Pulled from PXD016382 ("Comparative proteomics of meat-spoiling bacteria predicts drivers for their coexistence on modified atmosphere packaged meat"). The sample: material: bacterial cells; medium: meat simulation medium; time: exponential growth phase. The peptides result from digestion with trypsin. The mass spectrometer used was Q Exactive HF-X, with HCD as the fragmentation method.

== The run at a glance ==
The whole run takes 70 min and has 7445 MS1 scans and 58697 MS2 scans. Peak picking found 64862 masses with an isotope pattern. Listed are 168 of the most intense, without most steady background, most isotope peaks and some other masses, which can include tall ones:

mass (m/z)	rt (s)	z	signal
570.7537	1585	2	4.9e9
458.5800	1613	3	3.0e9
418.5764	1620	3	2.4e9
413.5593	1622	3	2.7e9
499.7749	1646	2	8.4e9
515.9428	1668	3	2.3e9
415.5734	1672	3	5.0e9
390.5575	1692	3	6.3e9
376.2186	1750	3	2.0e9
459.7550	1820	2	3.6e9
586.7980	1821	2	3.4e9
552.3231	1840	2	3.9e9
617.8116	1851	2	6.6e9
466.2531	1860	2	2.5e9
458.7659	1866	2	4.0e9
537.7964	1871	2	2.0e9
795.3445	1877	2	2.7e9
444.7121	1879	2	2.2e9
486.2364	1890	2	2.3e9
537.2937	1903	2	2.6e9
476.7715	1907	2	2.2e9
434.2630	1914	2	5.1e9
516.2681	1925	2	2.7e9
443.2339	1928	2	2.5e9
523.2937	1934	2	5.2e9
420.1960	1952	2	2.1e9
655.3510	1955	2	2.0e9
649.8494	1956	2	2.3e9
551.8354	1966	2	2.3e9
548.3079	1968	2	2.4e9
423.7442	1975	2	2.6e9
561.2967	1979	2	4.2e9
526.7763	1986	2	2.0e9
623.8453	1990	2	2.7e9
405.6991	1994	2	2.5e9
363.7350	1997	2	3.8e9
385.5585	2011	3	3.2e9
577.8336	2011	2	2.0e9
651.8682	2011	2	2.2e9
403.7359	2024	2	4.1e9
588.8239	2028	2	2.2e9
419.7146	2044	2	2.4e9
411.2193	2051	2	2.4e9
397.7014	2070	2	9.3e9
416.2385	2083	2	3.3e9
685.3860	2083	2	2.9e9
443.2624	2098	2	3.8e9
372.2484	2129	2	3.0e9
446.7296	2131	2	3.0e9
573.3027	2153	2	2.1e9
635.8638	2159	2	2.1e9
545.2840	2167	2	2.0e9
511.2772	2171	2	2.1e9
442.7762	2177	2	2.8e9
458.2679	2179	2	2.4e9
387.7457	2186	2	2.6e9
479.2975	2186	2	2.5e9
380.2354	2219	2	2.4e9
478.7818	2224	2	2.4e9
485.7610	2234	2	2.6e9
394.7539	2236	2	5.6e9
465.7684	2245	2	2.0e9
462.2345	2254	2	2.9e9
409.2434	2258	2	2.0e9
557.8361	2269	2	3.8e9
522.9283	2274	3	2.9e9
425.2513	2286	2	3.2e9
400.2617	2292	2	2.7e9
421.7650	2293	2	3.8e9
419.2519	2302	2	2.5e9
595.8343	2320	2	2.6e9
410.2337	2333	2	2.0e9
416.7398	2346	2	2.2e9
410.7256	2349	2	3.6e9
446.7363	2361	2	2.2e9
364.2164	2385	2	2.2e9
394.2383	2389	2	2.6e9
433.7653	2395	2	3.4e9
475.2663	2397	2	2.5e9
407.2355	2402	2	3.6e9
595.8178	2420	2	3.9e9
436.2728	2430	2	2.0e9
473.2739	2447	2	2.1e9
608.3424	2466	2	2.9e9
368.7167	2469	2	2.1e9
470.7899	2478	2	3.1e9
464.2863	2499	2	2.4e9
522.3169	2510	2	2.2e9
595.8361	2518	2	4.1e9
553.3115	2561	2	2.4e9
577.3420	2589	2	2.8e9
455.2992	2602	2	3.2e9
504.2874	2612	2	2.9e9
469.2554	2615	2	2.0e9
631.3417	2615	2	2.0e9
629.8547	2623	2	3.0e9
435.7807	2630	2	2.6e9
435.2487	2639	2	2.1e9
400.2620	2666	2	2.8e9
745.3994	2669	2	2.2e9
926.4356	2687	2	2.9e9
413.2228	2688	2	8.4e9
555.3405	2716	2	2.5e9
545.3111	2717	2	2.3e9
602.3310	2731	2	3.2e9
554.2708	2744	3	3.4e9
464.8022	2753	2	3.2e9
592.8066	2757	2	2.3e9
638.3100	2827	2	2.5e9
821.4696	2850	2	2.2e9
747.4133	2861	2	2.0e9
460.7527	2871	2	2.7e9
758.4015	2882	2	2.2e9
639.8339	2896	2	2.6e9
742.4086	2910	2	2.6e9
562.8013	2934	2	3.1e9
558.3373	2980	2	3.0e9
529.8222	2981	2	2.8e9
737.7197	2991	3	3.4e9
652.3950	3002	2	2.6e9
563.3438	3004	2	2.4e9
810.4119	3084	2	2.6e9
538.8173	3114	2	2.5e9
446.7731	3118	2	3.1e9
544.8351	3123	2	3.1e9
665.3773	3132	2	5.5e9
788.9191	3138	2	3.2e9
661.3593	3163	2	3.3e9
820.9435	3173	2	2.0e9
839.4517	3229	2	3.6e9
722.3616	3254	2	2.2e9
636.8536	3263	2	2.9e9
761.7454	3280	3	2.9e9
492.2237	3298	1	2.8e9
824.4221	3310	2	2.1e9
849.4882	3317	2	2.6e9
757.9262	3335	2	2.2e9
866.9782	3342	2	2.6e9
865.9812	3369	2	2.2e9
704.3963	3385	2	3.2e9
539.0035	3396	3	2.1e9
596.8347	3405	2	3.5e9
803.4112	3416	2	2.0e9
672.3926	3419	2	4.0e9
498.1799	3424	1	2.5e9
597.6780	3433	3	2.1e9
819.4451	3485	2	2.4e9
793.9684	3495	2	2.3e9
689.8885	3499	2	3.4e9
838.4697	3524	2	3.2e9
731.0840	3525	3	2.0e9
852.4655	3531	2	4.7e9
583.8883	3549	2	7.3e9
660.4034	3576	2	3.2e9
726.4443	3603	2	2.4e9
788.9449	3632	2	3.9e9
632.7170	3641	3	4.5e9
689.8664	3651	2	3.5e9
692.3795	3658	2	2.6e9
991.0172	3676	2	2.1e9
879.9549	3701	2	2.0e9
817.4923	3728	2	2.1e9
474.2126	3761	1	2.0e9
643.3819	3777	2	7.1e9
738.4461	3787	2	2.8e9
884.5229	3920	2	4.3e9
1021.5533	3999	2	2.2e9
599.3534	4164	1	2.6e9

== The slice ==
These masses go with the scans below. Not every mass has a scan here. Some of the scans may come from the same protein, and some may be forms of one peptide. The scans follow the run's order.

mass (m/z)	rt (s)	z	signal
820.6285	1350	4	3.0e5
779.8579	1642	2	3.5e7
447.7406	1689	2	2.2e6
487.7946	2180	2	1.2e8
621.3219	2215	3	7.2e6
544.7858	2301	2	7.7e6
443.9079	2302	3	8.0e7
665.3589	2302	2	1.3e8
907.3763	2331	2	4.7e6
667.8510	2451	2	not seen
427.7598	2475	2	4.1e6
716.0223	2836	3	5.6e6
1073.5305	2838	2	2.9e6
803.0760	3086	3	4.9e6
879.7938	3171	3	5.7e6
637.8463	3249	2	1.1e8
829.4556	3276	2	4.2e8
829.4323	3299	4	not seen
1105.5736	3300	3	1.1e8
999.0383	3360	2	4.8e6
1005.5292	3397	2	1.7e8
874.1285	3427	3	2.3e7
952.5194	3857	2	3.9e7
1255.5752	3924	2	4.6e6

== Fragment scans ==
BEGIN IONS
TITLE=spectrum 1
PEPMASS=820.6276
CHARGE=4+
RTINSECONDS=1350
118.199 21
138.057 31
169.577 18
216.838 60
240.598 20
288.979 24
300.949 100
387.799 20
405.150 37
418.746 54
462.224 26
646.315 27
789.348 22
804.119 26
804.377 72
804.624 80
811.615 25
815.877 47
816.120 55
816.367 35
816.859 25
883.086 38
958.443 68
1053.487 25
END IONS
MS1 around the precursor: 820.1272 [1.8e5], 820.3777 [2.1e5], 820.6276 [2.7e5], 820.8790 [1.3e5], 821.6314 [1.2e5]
Putative peptide: not identified

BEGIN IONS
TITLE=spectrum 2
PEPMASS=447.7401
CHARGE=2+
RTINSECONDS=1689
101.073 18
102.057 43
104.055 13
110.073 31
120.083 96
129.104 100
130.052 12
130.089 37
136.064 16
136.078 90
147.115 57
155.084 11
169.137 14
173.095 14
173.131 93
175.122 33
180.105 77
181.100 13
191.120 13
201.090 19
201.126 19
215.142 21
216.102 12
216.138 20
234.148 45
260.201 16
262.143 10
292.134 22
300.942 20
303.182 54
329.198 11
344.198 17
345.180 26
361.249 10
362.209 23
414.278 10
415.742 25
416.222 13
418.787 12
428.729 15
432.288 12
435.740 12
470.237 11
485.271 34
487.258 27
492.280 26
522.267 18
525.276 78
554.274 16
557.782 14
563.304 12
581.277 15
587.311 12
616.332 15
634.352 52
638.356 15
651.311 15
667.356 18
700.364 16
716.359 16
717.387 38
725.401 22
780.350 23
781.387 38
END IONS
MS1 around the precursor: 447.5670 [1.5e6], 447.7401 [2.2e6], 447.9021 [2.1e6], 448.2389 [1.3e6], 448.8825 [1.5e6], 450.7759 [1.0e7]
Putative peptide: IM(+15.99)SDATLK
Confidence: 90%
Protein: Aspartate-semialdehyde dehydrogenase (asd, A0A1D2LWF2)
Fragment matches: 147.115: y1, 260.201: y2, 361.249: y3, 432.288: y4, 634.352: y6, 781.387: y7, 129.104: y1-H2O, 130.089: y1-NH3, 414.278: y4-H2O, 717.387: y7-CH4SO, 415.742: precursor-CH4SO++, 104.055: Imm-M

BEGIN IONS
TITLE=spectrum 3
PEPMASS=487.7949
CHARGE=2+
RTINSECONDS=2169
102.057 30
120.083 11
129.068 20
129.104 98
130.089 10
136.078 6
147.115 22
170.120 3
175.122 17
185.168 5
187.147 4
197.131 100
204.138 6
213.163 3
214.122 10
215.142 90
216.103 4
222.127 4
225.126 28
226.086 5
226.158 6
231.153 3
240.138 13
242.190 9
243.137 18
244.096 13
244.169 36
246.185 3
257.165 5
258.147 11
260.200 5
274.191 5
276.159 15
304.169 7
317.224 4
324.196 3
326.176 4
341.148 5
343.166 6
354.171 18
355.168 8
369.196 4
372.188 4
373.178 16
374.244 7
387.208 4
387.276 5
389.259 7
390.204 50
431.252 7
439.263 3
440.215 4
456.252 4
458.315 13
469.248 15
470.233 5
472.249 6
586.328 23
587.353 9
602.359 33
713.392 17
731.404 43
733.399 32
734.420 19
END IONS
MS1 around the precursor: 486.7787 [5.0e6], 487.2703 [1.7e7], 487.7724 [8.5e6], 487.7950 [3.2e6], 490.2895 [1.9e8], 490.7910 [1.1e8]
Putative peptide: IKFPDGAVK
Confidence: 90%
Protein: Threonine--tRNA ligase (thrS, A0A2X0S0J4)
Fragment matches: 147.115: y1, 246.185: y2, 317.224: y3, 374.244: y4, 586.328: y6, 733.399: y7, 431.252: y8++, 242.190: b2, 389.259: b3, 129.104: y1-H2O, 130.089: y1-NH3, 472.249: y5-NH3, 120.083: Imm-F

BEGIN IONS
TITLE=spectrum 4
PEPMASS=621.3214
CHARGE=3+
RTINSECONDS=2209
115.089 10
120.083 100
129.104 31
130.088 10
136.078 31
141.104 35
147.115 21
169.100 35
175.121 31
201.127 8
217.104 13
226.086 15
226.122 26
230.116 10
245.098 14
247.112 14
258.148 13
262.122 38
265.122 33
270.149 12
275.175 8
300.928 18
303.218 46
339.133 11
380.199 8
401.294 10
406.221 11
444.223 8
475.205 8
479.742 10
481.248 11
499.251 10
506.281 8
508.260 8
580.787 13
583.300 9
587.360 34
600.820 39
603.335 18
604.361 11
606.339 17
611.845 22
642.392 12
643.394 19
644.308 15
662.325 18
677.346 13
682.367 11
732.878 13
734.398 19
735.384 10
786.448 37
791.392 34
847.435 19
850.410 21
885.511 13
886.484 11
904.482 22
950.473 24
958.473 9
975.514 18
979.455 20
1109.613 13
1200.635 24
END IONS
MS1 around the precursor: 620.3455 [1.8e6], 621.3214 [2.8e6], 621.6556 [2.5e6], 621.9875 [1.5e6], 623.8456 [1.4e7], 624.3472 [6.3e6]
Putative peptide: PATQTYPQALNC(+57.02)VDKR
Confidence: 99%
Protein: Aspartate-semialdehyde dehydrogenase (asd, A0A1D2LWF2)
Fragment matches: 175.121: y1, 303.218: y2, 677.346: y5, 791.392: y6, 904.482: y7, 975.514: y8, 1200.635: y10, 600.820: y10++, 732.878: y12++, 847.435: y14++, 169.100: b2, 270.149: b3, 662.325: b6, 958.473: b9, 380.199: b4-H2O, 481.248: b5-H2O, 644.308: b6-H2O, 141.104: a2, 136.078: Imm-Y

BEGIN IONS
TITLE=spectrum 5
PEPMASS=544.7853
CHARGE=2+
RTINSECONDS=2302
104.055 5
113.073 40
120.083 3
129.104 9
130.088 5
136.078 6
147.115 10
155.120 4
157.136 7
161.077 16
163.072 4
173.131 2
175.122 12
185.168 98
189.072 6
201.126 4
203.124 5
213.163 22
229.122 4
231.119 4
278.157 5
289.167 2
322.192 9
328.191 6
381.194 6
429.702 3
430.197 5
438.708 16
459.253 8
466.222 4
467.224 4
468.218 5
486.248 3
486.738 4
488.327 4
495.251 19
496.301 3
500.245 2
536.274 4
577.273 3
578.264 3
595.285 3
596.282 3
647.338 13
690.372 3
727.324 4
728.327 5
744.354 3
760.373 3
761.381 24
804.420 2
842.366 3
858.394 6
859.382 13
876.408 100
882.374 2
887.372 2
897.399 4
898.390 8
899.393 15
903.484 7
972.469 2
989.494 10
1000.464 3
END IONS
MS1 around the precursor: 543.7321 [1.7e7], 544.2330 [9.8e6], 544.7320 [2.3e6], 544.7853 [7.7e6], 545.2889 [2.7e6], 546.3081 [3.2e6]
Putative peptide: VIDNTSHFR
Confidence: 99%
Protein: Aspartate-semialdehyde dehydrogenase (asd, A0A1D2LWF2)
Fragment matches: 175.122: y1, 322.192: y2, 459.253: y3, 647.338: y5, 761.381: y6, 381.194: y6++, 876.408: y7, 438.708: y7++, 989.494: y8, 495.251: y8++, 213.163: b2, 328.191: b3, 744.354: y6-NH3, 858.394: y7-H2O, 859.382: y7-NH3, 429.702: y7-H2O++, 430.197: y7-NH3++, 972.469: y8-NH3, 486.248: y8-H2O++, 486.738: y8-NH3++, 185.168: a2, 536.274: precursor-NH3++, 201.126: int. ID-CO, 229.122: int. ID, 120.083: Imm-F

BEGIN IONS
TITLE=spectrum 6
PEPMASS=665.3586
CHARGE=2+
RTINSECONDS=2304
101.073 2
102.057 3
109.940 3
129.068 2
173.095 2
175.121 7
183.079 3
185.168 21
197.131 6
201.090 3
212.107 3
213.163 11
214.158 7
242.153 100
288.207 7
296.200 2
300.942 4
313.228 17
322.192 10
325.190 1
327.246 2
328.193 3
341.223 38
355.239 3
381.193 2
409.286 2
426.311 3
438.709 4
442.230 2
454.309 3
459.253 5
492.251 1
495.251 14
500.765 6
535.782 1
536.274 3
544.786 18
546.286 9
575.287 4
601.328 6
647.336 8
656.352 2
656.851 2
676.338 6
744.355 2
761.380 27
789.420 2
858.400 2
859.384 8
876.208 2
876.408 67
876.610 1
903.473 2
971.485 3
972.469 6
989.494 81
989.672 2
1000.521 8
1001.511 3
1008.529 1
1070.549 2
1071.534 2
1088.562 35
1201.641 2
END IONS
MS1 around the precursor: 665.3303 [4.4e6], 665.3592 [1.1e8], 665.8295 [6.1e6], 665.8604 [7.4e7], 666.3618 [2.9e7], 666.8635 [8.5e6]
Against scan 5, this peptide measures about 241.15 Da heavier. The two peak together, so the shorter may have broken off the longer in the ion source. The peaks in common include that scan's y3, y5, y6, y6++, y7, y7++, y8 and y8++. Shifted by that mass: scan 5's b2 to 454.309 (b5 here).
Putative peptide: GAIVIDNTSHFR
Confidence: 99%
Protein: Aspartate-semialdehyde dehydrogenase (asd, A0A1D2LWF2)
Fragment matches: 175.121: y1, 322.192: y2, 459.253: y3, 546.286: y4, 647.336: y5, 761.380: y6, 381.193: y6++, 876.408: y7, 438.709: y7++, 989.494: y8, 495.251: y8++, 1088.562: y9, 544.786: y9++, 1201.641: y10, 601.328: y10++, 129.068: b2, 242.153: b3, 341.223: b4, 454.309: b5, 1008.529: b10, 442.230: y3-NH3, 744.355: y6-NH3, 858.400: y7-H2O, 859.384: y7-NH3, 971.485: y8-H2O, 972.469: y8-NH3, 1070.549: y9-H2O, 1071.534: y9-NH3, 535.782: y9-H2O++, 536.274: y9-NH3++, 101.073: a2, 214.158: a3, 313.228: a4, 426.311: a5, 656.352: precursor-H2O++, 656.851: precursor-NH3++, 185.168: int. IV-CO, 213.163: int. IV, 328.193: int. VID
Probable co-eluting peptide: EAEPNLTGDDIR, charge 2, m/z 665.33; its peaks: 201.090: b2, 288.207: y2, 575.287: y5, 676.338: y6, 789.420: y7, 1000.521: y9

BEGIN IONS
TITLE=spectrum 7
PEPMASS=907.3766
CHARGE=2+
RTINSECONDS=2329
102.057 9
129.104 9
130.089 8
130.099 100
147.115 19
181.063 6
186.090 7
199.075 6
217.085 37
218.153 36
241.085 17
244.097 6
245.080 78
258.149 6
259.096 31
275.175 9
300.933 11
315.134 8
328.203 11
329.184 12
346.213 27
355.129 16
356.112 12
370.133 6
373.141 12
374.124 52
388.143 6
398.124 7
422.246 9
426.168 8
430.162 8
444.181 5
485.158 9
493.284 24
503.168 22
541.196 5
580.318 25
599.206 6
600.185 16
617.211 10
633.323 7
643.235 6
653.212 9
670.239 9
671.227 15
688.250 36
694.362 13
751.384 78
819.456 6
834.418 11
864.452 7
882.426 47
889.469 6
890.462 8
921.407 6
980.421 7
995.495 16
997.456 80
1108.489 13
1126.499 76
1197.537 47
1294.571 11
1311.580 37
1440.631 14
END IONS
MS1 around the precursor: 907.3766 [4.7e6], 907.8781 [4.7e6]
Putative peptide: DEEENAEDMGNSFQAK
Confidence: 99%
Protein: ABC transporter permease (BTBSAS_50134, A0A1D2LMK8)
Fragment matches: 147.115: y1, 218.153: y2, 346.213: y3, 493.284: y4, 580.318: y5, 694.362: y6, 751.384: y7, 882.426: y8, 997.456: y9, 1126.499: y10, 1197.537: y11, 1311.580: y12, 1440.631: y13, 245.080: b2, 374.124: b3, 503.168: b4, 617.211: b5, 688.250: b6, 129.104: y1-H2O, 130.089: y1-NH3, 328.203: y3-H2O, 329.184: y3-NH3, 980.421: y9-NH3, 1108.489: y10-H2O, 356.112: b3-H2O, 485.158: b4-H2O, 599.206: b5-H2O, 600.185: b5-NH3, 670.239: b6-H2O, 671.227: b6-NH3, 217.085: a2, 186.090: int. NA, 241.085: int. EE-H2O, 244.097: int. EN, 259.096: int. EE, 315.134: int. ENA, 355.129: int. EEN-H2O, 373.141: int. EEN, 388.143: int. EEE, 430.162: int. NAED, 444.181: int. EENA, 102.057: Imm-E

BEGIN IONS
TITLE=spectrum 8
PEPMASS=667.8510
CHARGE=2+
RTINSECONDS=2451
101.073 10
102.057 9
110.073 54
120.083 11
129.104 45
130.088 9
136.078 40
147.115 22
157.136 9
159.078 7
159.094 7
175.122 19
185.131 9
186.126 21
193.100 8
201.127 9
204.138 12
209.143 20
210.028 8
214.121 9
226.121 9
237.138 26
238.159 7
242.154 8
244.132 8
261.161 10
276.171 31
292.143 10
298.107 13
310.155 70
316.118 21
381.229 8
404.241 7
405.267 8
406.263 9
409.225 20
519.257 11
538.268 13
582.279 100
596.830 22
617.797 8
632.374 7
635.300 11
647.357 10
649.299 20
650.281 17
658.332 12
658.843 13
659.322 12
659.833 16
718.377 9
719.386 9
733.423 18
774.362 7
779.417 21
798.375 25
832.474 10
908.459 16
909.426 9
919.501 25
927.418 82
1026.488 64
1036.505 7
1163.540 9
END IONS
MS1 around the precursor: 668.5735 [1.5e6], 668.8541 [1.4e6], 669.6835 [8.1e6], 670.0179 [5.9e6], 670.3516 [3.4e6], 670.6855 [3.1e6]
Putative peptide: LANQELFDQTR
Confidence: 99%
Protein: Aspartate-semialdehyde dehydrogenase (asd, A0A1D2LWF2)
Fragment matches: 175.122: y1, 276.171: y2, 519.257: y4, 779.417: y6, 908.459: y7, 185.131: b2, 649.299: y5-NH3, 409.225: b4-H2O, 538.268: b5-H2O, 157.136: a2, 658.843: precursor-H2O++, 101.073: Imm-Q, 102.057: Imm-E, 120.083: Imm-F

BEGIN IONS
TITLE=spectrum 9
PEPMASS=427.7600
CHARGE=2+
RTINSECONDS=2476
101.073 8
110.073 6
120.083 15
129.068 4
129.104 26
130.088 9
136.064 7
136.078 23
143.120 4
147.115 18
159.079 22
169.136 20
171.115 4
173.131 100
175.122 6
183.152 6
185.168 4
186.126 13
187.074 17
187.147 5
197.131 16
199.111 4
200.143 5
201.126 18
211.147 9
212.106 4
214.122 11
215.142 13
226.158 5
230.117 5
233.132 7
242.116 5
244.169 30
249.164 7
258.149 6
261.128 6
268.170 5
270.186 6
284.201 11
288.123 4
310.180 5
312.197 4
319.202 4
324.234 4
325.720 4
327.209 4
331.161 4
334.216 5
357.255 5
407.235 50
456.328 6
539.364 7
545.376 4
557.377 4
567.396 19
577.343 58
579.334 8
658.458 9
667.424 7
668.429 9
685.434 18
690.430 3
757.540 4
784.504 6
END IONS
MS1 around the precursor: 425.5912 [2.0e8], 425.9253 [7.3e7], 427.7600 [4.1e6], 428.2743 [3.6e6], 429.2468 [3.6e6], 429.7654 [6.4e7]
Putative peptide: DATPLLPK
Confidence: 98%
Protein: ABC transporter permease (BTBSAS_50134, A0A1D2LMK8)
Fragment matches: 147.115: y1, 244.169: y2, 357.255: y3, 567.396: y5, 284.201: y5++, 187.074: b2, 288.123: b3, 129.104: y1-H2O, 130.088: y1-NH3, 226.158: y2-H2O, 325.720: y6-H2O++, 159.079: a2

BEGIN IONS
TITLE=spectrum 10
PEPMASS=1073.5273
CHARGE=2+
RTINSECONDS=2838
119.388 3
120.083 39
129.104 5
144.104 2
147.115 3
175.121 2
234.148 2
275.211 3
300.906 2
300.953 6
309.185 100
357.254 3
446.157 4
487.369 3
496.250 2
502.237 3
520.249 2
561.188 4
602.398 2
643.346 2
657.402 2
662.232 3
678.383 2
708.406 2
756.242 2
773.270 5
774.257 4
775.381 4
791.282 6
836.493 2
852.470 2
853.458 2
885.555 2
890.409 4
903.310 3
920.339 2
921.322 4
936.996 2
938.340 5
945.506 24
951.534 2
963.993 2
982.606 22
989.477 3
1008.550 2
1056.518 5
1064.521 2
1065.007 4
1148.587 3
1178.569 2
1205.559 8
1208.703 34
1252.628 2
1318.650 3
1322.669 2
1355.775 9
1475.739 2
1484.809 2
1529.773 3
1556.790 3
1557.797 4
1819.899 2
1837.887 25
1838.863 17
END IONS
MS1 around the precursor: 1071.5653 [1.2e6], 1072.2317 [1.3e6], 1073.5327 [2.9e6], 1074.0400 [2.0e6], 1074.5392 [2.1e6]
Putative peptide: DSNEDTEFPEPPSVDVIKK
Confidence: 99%
Protein: ABC transporter permease (BTBSAS_50134, A0A1D2LMK8)
Fragment matches: 147.115: y1, 275.211: y2, 487.369: y4, 602.398: y5, 885.555: y8, 982.606: y9, 1208.703: y11, 1355.775: y12, 678.383: y12++, 1484.809: y13, 446.157: b4, 561.188: b5, 662.232: b6, 791.282: b7, 938.340: b8, 129.104: y1-H2O, 963.993: y17-NH3++, 773.270: b7-H2O, 774.257: b7-NH3, 920.339: b8-H2O, 921.322: b8-NH3, 1064.521: precursor-H2O++, 1065.007: precursor-NH3++, 496.250: int. PPSVD, 120.083: Imm-F

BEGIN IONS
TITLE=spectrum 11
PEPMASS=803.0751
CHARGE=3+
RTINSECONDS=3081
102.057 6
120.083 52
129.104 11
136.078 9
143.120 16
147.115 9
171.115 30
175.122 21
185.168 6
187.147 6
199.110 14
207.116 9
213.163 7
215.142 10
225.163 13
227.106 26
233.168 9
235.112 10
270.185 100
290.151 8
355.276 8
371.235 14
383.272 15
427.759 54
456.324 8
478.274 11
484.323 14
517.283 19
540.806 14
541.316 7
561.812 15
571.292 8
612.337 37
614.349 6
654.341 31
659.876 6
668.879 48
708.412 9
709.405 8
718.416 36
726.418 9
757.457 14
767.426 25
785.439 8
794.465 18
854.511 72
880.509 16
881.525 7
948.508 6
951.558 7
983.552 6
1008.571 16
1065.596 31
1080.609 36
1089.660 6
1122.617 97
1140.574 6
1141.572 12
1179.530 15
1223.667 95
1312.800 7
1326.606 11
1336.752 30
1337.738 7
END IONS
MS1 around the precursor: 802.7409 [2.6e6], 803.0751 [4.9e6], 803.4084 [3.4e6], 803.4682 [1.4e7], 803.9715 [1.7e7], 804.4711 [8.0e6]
Putative peptide: LFKDSNEDTEFPEPPSVDVIK via the M+1 peak
Confidence: 90%
Protein: ABC transporter permease (BTBSAS_50134, A0A1D2LMK8)
Fragment matches: 147.115: y1, 757.457: y7, 854.511: y8, 427.759: y8++, 983.552: y9, 1080.609: y10, 540.806: y10++, 614.349: y11++, 1179.530: b10, 1326.606: b11, 129.104: y1-H2O, 233.168: a2, 102.057: Imm-E, 120.083: Imm-F

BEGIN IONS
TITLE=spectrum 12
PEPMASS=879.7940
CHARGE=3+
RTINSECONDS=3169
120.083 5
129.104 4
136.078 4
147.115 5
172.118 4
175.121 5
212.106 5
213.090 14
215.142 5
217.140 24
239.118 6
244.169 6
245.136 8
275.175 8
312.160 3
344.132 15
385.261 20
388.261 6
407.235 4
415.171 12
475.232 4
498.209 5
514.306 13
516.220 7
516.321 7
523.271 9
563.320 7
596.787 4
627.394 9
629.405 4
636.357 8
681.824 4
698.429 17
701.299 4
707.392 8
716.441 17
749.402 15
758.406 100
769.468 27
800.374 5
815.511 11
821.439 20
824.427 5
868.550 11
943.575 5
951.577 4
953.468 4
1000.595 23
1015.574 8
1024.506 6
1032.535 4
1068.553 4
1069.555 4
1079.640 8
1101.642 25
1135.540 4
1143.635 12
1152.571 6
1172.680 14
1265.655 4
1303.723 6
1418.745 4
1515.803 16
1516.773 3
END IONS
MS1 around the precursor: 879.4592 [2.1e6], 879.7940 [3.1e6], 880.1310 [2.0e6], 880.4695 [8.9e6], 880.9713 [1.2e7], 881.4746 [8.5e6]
Putative peptide: THNGIIANPNC(+57.02)STIQM(+15.99)VAALEPIR via the M+1 peak
Confidence: 99%
Protein: Aspartate-semialdehyde dehydrogenase (asd, A0A1D2LWF2)
Fragment matches: 175.121: y1, 385.261: y3, 514.306: y4, 627.394: y5, 698.429: y6, 769.468: y7, 1015.574: y9, 1143.635: y10, 239.118: b2, 523.271: b5, 636.357: b6, 707.392: b7, 821.439: b8, 1032.535: b10, 596.787: b11++, 951.577: y9-CH4SO, 1079.640: y10-CH4SO, 563.320: y10-H2O++, 681.824: b13-H2O++

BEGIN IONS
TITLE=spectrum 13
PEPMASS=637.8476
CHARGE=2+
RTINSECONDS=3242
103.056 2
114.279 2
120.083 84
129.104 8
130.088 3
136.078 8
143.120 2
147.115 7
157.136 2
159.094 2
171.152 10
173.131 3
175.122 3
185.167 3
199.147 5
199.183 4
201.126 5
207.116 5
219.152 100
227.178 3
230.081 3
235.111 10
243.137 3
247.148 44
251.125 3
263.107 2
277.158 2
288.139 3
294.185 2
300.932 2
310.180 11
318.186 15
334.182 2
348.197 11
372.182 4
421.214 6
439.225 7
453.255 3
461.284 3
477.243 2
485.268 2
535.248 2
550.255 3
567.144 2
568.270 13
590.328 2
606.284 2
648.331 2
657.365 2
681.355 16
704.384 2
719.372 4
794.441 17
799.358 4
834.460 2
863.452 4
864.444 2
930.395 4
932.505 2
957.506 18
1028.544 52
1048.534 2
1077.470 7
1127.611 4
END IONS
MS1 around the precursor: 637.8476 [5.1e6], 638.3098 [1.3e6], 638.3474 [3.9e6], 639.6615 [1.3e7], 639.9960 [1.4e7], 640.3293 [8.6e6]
Putative peptide: FVAYLIEEYK
Confidence: 99%
Protein: Threonine--tRNA ligase (thrS, A0A2X0S0J4)
Fragment matches: 147.115: y1, 310.180: y2, 439.225: y3, 568.270: y4, 681.355: y5, 794.441: y6, 957.506: y7, 1028.544: y8, 1127.611: y9, 247.148: b2, 318.186: b3, 129.104: y1-H2O, 130.088: y1-NH3, 421.214: y3-H2O, 550.255: y4-H2O, 219.152: a2, 199.183: int. LI-CO, 207.116: int. AY-CO, 227.178: int. LI, 235.111: int. AY, 243.137: int. IE, 277.158: int. YL, 334.182: int. VAY, 348.197: int. AYL, 372.182: int. IEE, 461.284: int. AYLI, 485.268: int. LIEE, 535.248: int. IEEY, 120.083: Imm-F, 136.078: Imm-Y

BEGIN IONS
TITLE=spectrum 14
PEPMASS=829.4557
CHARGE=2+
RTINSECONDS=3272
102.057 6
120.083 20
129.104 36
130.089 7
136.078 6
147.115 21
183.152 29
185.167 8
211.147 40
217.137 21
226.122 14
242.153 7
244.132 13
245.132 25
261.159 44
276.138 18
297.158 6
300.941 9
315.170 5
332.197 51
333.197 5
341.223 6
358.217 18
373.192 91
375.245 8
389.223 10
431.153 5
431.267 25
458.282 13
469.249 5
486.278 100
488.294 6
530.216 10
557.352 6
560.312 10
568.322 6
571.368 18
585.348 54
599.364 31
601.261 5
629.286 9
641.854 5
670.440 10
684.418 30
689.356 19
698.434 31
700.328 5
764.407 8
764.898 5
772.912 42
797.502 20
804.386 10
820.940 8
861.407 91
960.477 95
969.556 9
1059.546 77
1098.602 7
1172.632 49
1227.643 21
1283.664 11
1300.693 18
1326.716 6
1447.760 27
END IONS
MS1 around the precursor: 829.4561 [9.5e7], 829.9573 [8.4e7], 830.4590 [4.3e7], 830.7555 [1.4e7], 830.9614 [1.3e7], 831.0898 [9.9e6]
Putative peptide: IPFQLVVGDEEVANK
Confidence: 99%
Protein: Threonine--tRNA ligase (thrS, A0A2X0S0J4)
Fragment matches: 147.115: y1, 261.159: y2, 332.197: y3, 431.267: y4, 560.312: y5, 689.356: y6, 804.386: y7, 861.407: y8, 960.477: y9, 1059.546: y10, 1172.632: y11, 1300.693: y12, 1447.760: y13, 772.912: y14++, 211.147: b2, 358.217: b3, 486.278: b4, 599.364: b5, 698.434: b6, 797.502: b7, 969.556: b9, 1098.602: b10, 1227.643: b11, 1326.716: b12, 129.104: y1-H2O, 130.089: y1-NH3, 244.132: y2-NH3, 315.170: y3-NH3, 1283.664: y12-NH3, 469.249: b4-NH3, 183.152: a2, 458.282: a4, 571.368: a5, 670.440: a6, 820.940: precursor-NH3++, 217.137: int. PF-CO, 242.153: int. QL, 245.132: int. PF, 276.138: int. FQ, 341.223: int. QLV, 373.192: int. PFQ, 389.223: int. FQL, 488.294: int. FQLV, 585.348: int. PFQLV, 684.418: int. PFQLVV, 102.057: Imm-E, 120.083: Imm-F

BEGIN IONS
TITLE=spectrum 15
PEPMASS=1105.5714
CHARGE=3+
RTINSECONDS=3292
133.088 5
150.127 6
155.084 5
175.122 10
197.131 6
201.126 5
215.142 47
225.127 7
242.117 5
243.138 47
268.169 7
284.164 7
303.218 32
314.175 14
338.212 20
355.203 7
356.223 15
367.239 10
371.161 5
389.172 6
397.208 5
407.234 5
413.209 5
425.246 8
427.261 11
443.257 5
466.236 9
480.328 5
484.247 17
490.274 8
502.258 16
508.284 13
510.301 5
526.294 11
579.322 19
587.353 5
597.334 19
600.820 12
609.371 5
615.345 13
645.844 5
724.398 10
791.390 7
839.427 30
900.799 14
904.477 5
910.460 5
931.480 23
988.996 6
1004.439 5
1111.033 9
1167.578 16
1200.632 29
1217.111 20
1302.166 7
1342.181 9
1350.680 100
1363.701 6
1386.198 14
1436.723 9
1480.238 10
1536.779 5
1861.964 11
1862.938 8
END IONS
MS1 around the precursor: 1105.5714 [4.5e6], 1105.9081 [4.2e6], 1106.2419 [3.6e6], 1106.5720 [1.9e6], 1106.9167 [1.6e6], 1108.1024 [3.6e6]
Against scan 4, this peptide measures about 1452.75 Da heavier. The peaks in common include scan 4's y1, y2, y6, y7, y10 and y10++.
Putative peptide: EILSTAPGIVLEDDPATQTYPQALNC(+57.02)VDKR
Confidence: 99%
Protein: Aspartate-semialdehyde dehydrogenase (asd, A0A1D2LWF2)
Fragment matches: 175.122: y1, 303.218: y2, 791.390: y6, 904.477: y7, 1200.632: y10, 600.820: y10++, 1363.701: y11, 1861.964: y16, 931.480: y16++, 988.996: y17++, 1111.033: y19++, 1167.578: y20++, 1217.111: y21++, 1302.166: y23++, 1350.680: y24++, 1386.198: y25++, 1436.723: y26++, 1480.238: y27++, 1536.779: y28++, 243.138: b2, 356.223: b3, 443.257: b4, 615.345: b6, 1342.181: y24-NH3++, 225.127: b2-H2O, 338.212: b3-H2O, 425.246: b4-H2O, 526.294: b5-H2O, 597.334: b6-H2O, 215.142: a2, 587.353: a6, 155.084: int. PG, 201.126: int. LS, 268.169: int. PGI, 367.239: int. PGIV, 480.328: int. PGIVL, 609.371: int. PGIVLE

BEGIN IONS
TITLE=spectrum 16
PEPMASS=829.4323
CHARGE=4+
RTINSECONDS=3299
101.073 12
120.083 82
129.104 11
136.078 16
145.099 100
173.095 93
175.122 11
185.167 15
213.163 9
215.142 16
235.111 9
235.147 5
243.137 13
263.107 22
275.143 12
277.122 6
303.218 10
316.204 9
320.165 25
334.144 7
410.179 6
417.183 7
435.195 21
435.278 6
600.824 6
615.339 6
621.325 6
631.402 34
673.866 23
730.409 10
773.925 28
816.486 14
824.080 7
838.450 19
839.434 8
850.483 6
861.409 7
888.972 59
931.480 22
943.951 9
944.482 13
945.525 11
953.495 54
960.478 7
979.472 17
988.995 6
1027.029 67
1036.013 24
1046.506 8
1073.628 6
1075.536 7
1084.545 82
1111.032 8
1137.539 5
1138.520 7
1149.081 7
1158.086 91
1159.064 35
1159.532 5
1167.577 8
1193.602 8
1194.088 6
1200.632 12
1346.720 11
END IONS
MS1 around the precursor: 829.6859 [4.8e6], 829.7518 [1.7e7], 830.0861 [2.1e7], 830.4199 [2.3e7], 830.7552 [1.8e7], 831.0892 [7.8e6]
The same neutral mass as scan 15, at another charge and at about the same time. Shared peaks include that scan's y1, y2, y10, y10++, y16++, y17++, y19++ and y20++.
Putative peptide: EILSTAPGIVLEDDPATQTYPQALNC(+57.02)VDKR
Confidence: 90%
Protein: Aspartate-semialdehyde dehydrogenase (asd, A0A1D2LWF2)
Fragment matches: 175.122: y1, 303.218: y2, 1200.632: y10, 600.824: y10++, 931.480: y16++, 621.325: y16+++, 988.995: y17++, 1046.506: y18++, 1111.032: y19++, 1167.577: y20++, 243.137: b2, 615.339: b6, 1159.064: y20-NH3++, 215.142: a2, 101.073: Imm-Q, 136.078: Imm-Y
Probable co-eluting peptide: TAFDFETESLGTDKEGQPVFLR, charge 3, m/z 829.75; its peaks: 173.095: b2, 320.165: b3, 435.195: b4, 435.278: y3, 631.402: y5, 816.486: y7, 945.525: y8, 1073.628: y9, 1346.720: y12

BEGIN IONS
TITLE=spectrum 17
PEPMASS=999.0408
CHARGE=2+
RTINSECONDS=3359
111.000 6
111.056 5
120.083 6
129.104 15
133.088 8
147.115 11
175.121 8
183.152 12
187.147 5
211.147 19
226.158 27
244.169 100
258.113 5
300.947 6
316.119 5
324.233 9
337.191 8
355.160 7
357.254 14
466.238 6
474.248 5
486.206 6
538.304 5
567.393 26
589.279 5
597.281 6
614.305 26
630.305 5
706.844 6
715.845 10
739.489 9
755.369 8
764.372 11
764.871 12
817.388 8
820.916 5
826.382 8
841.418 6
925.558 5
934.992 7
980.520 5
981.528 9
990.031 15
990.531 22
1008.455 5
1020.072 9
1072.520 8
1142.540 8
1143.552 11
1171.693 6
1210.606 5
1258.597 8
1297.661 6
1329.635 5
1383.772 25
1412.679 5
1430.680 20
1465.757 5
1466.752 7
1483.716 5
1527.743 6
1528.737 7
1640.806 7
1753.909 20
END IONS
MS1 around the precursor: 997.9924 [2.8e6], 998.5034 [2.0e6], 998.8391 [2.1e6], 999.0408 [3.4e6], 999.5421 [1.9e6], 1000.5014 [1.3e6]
Relative to scan 9, this peptide measures about 1142.56 Da heavier. Recurring here: scan 9's y1, y2, y3 and y5. Moved by the same mass: scan 9's b2 to 1329.635 (b12 here), b3 to 1430.680 (b13 here).
Putative peptide: KPEQMPDFVADATPLLPK
Confidence: 99%
Protein: ABC transporter permease (BTBSAS_50134, A0A1D2LMK8)
Fragment matches: 147.115: y1, 244.169: y2, 357.254: y3, 567.393: y5, 739.489: y7, 1171.693: y11, 1383.772: y13, 934.992: y17++, 226.158: b2, 614.305: b5, 826.382: b7, 1072.520: b9, 1258.597: b11, 1329.635: b12, 1430.680: b13, 715.845: b13++, 1527.743: b14, 764.372: b14++, 820.916: b15++, 1753.909: b16, 129.104: y1-H2O, 337.191: b3-H2O, 466.238: b4-NH3, 597.281: b5-NH3, 1412.679: b13-H2O, 706.844: b13-H2O++, 755.369: b14-H2O++, 990.031: precursor-H2O++, 990.531: precursor-NH3++, 183.152: int. PL-CO, 211.147: int. PL, 258.113: int. EQ, 324.233: int. PLL, 486.206: int. PEQM, 120.083: Imm-F, 764.871: b14++ iso1, 1528.737: b14 iso1

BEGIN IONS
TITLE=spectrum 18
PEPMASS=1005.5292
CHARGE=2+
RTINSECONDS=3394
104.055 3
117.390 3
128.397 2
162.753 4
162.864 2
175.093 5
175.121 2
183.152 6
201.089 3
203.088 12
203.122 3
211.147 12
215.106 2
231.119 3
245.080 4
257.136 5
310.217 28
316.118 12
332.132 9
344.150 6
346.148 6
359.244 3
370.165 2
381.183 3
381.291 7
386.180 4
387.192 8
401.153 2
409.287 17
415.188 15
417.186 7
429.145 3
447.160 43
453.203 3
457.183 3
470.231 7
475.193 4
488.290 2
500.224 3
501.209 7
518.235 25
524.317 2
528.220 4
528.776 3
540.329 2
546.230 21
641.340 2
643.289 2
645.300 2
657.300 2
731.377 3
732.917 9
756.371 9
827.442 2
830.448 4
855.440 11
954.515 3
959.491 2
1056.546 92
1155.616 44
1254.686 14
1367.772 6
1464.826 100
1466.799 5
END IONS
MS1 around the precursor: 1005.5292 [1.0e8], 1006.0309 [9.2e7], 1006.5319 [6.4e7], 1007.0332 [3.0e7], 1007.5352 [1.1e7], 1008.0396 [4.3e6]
Putative peptide: MAEDVPLVVPEVNEEALR
Confidence: 99%
Protein: Aspartate-semialdehyde dehydrogenase (asd, A0A1D2LWF2)
Fragment matches: 175.121: y1, 359.244: y3, 488.290: y4, 731.377: y6, 830.448: y7, 959.491: y8, 1056.546: y9, 528.776: y9++, 1155.616: y10, 1254.686: y11, 1367.772: y12, 1464.826: y13, 732.917: y13++, 203.088: b2, 332.132: b3, 447.160: b4, 546.230: b5, 643.289: b6, 756.371: b7, 855.440: b8, 954.515: b9, 528.220: b5-H2O, 175.093: a2, 518.235: a5, 827.442: a8, 183.152: int. PL-CO, 201.089: int. AE, 211.147: int. PL, 215.106: int. DV, 245.080: int. ED, 310.217: int. VPL, 316.118: int. AED, 344.150: int. EDV, 409.287: int. VPLV, 415.188: int. AEDV, 104.055: Imm-M

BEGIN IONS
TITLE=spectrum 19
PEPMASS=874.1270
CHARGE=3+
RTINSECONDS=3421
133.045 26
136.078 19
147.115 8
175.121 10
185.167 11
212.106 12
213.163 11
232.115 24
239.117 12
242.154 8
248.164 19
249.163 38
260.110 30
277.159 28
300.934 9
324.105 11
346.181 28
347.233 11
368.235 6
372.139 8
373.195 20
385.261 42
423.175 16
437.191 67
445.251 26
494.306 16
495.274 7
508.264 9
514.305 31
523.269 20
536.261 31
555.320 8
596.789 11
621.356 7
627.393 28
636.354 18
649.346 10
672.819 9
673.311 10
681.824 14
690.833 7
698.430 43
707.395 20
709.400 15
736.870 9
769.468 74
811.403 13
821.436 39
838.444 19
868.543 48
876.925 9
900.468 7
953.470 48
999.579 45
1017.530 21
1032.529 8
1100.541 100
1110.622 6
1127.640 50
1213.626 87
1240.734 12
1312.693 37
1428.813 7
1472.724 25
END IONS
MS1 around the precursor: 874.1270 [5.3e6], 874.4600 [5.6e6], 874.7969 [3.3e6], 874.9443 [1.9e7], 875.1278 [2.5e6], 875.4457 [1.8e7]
Putative peptide: THNGIIANPNC(+57.02)STIQMVAALEPIR
Confidence: 99%
Protein: Aspartate-semialdehyde dehydrogenase (asd, A0A1D2LWF2)
Fragment matches: 175.121: y1, 385.261: y3, 514.305: y4, 627.393: y5, 698.430: y6, 769.468: y7, 868.543: y8, 999.579: y9, 1127.640: y10, 1240.734: y11, 1428.813: y13, 900.468: y16++, 239.117: b2, 523.269: b5, 636.354: b6, 707.395: b7, 821.436: b8, 1032.529: b10, 596.789: b11++, 690.833: b13++, 811.403: b15++, 876.925: b16++, 368.235: y3-NH3, 1110.622: y10-NH3, 555.320: y10-H2O++, 681.824: b13-H2O++, 953.470: b18-NH3++, 495.274: a5, 242.154: int. VAA, 372.139: int. PNC(+57.02), 373.195: int. IQM, 673.311: int. PNC(+57.02)STI, 133.045: Imm-C(cam)

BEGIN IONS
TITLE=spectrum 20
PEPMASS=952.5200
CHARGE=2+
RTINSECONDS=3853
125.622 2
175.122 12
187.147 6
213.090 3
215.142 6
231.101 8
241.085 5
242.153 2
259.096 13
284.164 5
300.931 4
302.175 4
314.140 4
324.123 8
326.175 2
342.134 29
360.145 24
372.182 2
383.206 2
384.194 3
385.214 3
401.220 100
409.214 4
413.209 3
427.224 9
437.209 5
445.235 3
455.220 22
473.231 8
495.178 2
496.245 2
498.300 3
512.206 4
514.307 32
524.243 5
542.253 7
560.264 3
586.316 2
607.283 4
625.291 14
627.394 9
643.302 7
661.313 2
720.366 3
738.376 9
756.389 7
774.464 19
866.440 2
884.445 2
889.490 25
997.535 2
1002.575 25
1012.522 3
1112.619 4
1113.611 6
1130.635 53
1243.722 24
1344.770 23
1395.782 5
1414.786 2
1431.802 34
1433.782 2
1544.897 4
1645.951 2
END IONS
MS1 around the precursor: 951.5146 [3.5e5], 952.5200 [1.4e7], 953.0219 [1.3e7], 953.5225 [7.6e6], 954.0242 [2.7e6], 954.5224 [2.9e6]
Putative peptide: EETLSTIQLDFLLPER
Confidence: 99%
Protein: Threonine--tRNA ligase (thrS, A0A2X0S0J4)
Fragment matches: 175.122: y1, 401.220: y3, 514.307: y4, 627.394: y5, 774.464: y6, 889.490: y7, 1002.575: y8, 1130.635: y9, 1243.722: y10, 1344.770: y11, 1431.802: y12, 1544.897: y13, 1645.951: y14, 259.096: b2, 360.145: b3, 473.231: b4, 560.264: b5, 661.313: b6, 383.206: y3-H2O, 384.194: y3-NH3, 1112.619: y9-H2O, 1113.611: y9-NH3, 1414.786: y12-NH3, 241.085: b2-H2O, 342.134: b3-H2O, 455.220: b4-H2O, 542.253: b5-H2O, 643.302: b6-H2O, 756.389: b7-H2O, 884.445: b8-H2O, 997.535: b9-H2O, 231.101: a2, 445.235: a4, 187.147: int. TL-CO, 215.142: int. TL, 242.153: int. IQ, 284.164: int. TLS-H2O, 302.175: int. TLS

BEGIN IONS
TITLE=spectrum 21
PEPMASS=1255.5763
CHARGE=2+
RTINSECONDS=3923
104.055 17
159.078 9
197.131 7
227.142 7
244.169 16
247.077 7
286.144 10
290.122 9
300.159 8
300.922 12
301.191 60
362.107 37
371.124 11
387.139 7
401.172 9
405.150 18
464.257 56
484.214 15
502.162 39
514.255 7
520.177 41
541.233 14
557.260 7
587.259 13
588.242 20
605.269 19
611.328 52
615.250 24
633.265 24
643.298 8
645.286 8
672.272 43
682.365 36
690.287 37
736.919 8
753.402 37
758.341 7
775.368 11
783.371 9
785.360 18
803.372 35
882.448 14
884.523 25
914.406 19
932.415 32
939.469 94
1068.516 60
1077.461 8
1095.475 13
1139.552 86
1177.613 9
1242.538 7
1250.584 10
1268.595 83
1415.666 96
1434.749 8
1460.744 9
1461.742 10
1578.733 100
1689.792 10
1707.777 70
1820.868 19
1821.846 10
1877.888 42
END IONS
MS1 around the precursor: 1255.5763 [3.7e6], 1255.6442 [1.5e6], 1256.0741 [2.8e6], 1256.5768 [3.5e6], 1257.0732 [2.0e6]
Putative peptide: SAMDDLGLEYFEAEGEAAFYGPK
Confidence: 99%
Protein: Threonine--tRNA ligase (thrS, A0A2X0S0J4)
Fragment matches: 244.169: y2, 301.191: y3, 464.257: y4, 611.328: y5, 682.365: y6, 753.402: y7, 882.448: y8, 939.469: y9, 1068.516: y10, 1139.552: y11, 1268.595: y12, 1415.666: y13, 1578.733: y14, 1707.777: y15, 1820.868: y16, 1877.888: y17, 159.078: b2, 290.122: b3, 405.150: b4, 520.177: b5, 633.265: b6, 690.287: b7, 803.372: b8, 932.415: b9, 1095.475: b10, 227.142: y2-NH3, 1250.584: y12-H2O, 387.139: b4-H2O, 502.162: b5-H2O, 615.250: b6-H2O, 672.272: b7-H2O, 785.360: b8-H2O, 914.406: b9-H2O, 1077.461: b10-H2O, 605.269: a6, 247.077: int. MD, 286.144: int. DLG, 300.159: int. GLE, 362.107: int. MDD, 401.172: int. DDLG, 104.055: Imm-M

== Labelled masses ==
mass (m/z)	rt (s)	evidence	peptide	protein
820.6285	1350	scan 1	unassigned	-
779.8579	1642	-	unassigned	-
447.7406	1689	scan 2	IM(+15.99)SDATLK	asd
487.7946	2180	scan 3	IKFPDGAVK	thrS
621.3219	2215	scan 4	PATQTYPQALNC(+57.02)VDKR	asd
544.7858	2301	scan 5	VIDNTSHFR	asd
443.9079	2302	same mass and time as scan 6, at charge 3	GAIVIDNTSHFR	asd
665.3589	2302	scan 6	GAIVIDNTSHFR	asd
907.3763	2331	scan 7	DEEENAEDMGNSFQAK	ABC transporter permease (A0A1D2LMK8)
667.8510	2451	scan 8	LANQELFDQTR	asd
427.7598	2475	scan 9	DATPLLPK	ABC transporter permease (A0A1D2LMK8)
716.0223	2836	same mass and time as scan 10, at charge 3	DSNEDTEFPEPPSVDVIKK	ABC transporter permease (A0A1D2LMK8)
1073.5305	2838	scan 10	DSNEDTEFPEPPSVDVIKK	ABC transporter permease (A0A1D2LMK8)
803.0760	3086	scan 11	LFKDSNEDTEFPEPPSVDVIK via the M+1 peak	ABC transporter permease (A0A1D2LMK8)
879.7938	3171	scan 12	THNGIIANPNC(+57.02)STIQM(+15.99)VAALEPIR via the M+1 peak	asd
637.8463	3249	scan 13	FVAYLIEEYK	thrS
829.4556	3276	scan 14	IPFQLVVGDEEVANK	thrS
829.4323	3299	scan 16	EILSTAPGIVLEDDPATQTYPQALNC(+57.02)VDKR	asd
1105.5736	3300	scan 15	EILSTAPGIVLEDDPATQTYPQALNC(+57.02)VDKR	asd
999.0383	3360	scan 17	KPEQMPDFVADATPLLPK	ABC transporter permease (A0A1D2LMK8)
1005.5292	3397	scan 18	MAEDVPLVVPEVNEEALR	asd
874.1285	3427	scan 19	THNGIIANPNC(+57.02)STIQMVAALEPIR	asd
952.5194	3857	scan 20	EETLSTIQLDFLLPER	thrS
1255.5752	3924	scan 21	SAMDDLGLEYFEAEGEAAFYGPK	thrS

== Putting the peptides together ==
- Scans 2, 4, 5, 6, 8, 12, 15, 16, 18 and 19: 8 peptides of Aspartate-semialdehyde dehydrogenase (asd, A0A1D2LWF2). These scans cover residues 90-143, 165-175, 229-236 and 270-299 of its 346 residues.
- Scans 3, 13, 14, 20 and 21: 5 peptides of Threonine--tRNA ligase (thrS, A0A2X0S0J4). These scans cover residues 3-11, 446-468, 480-495, 524-533 and 594-608 of its 640 residues.
- Scans 7, 9, 10, 11 and 17: 5 peptides of ABC transporter permease (BTBSAS_50134, A0A1D2LMK8). These scans cover residues 69-90, 120-135 and 304-321 of its 499 residues.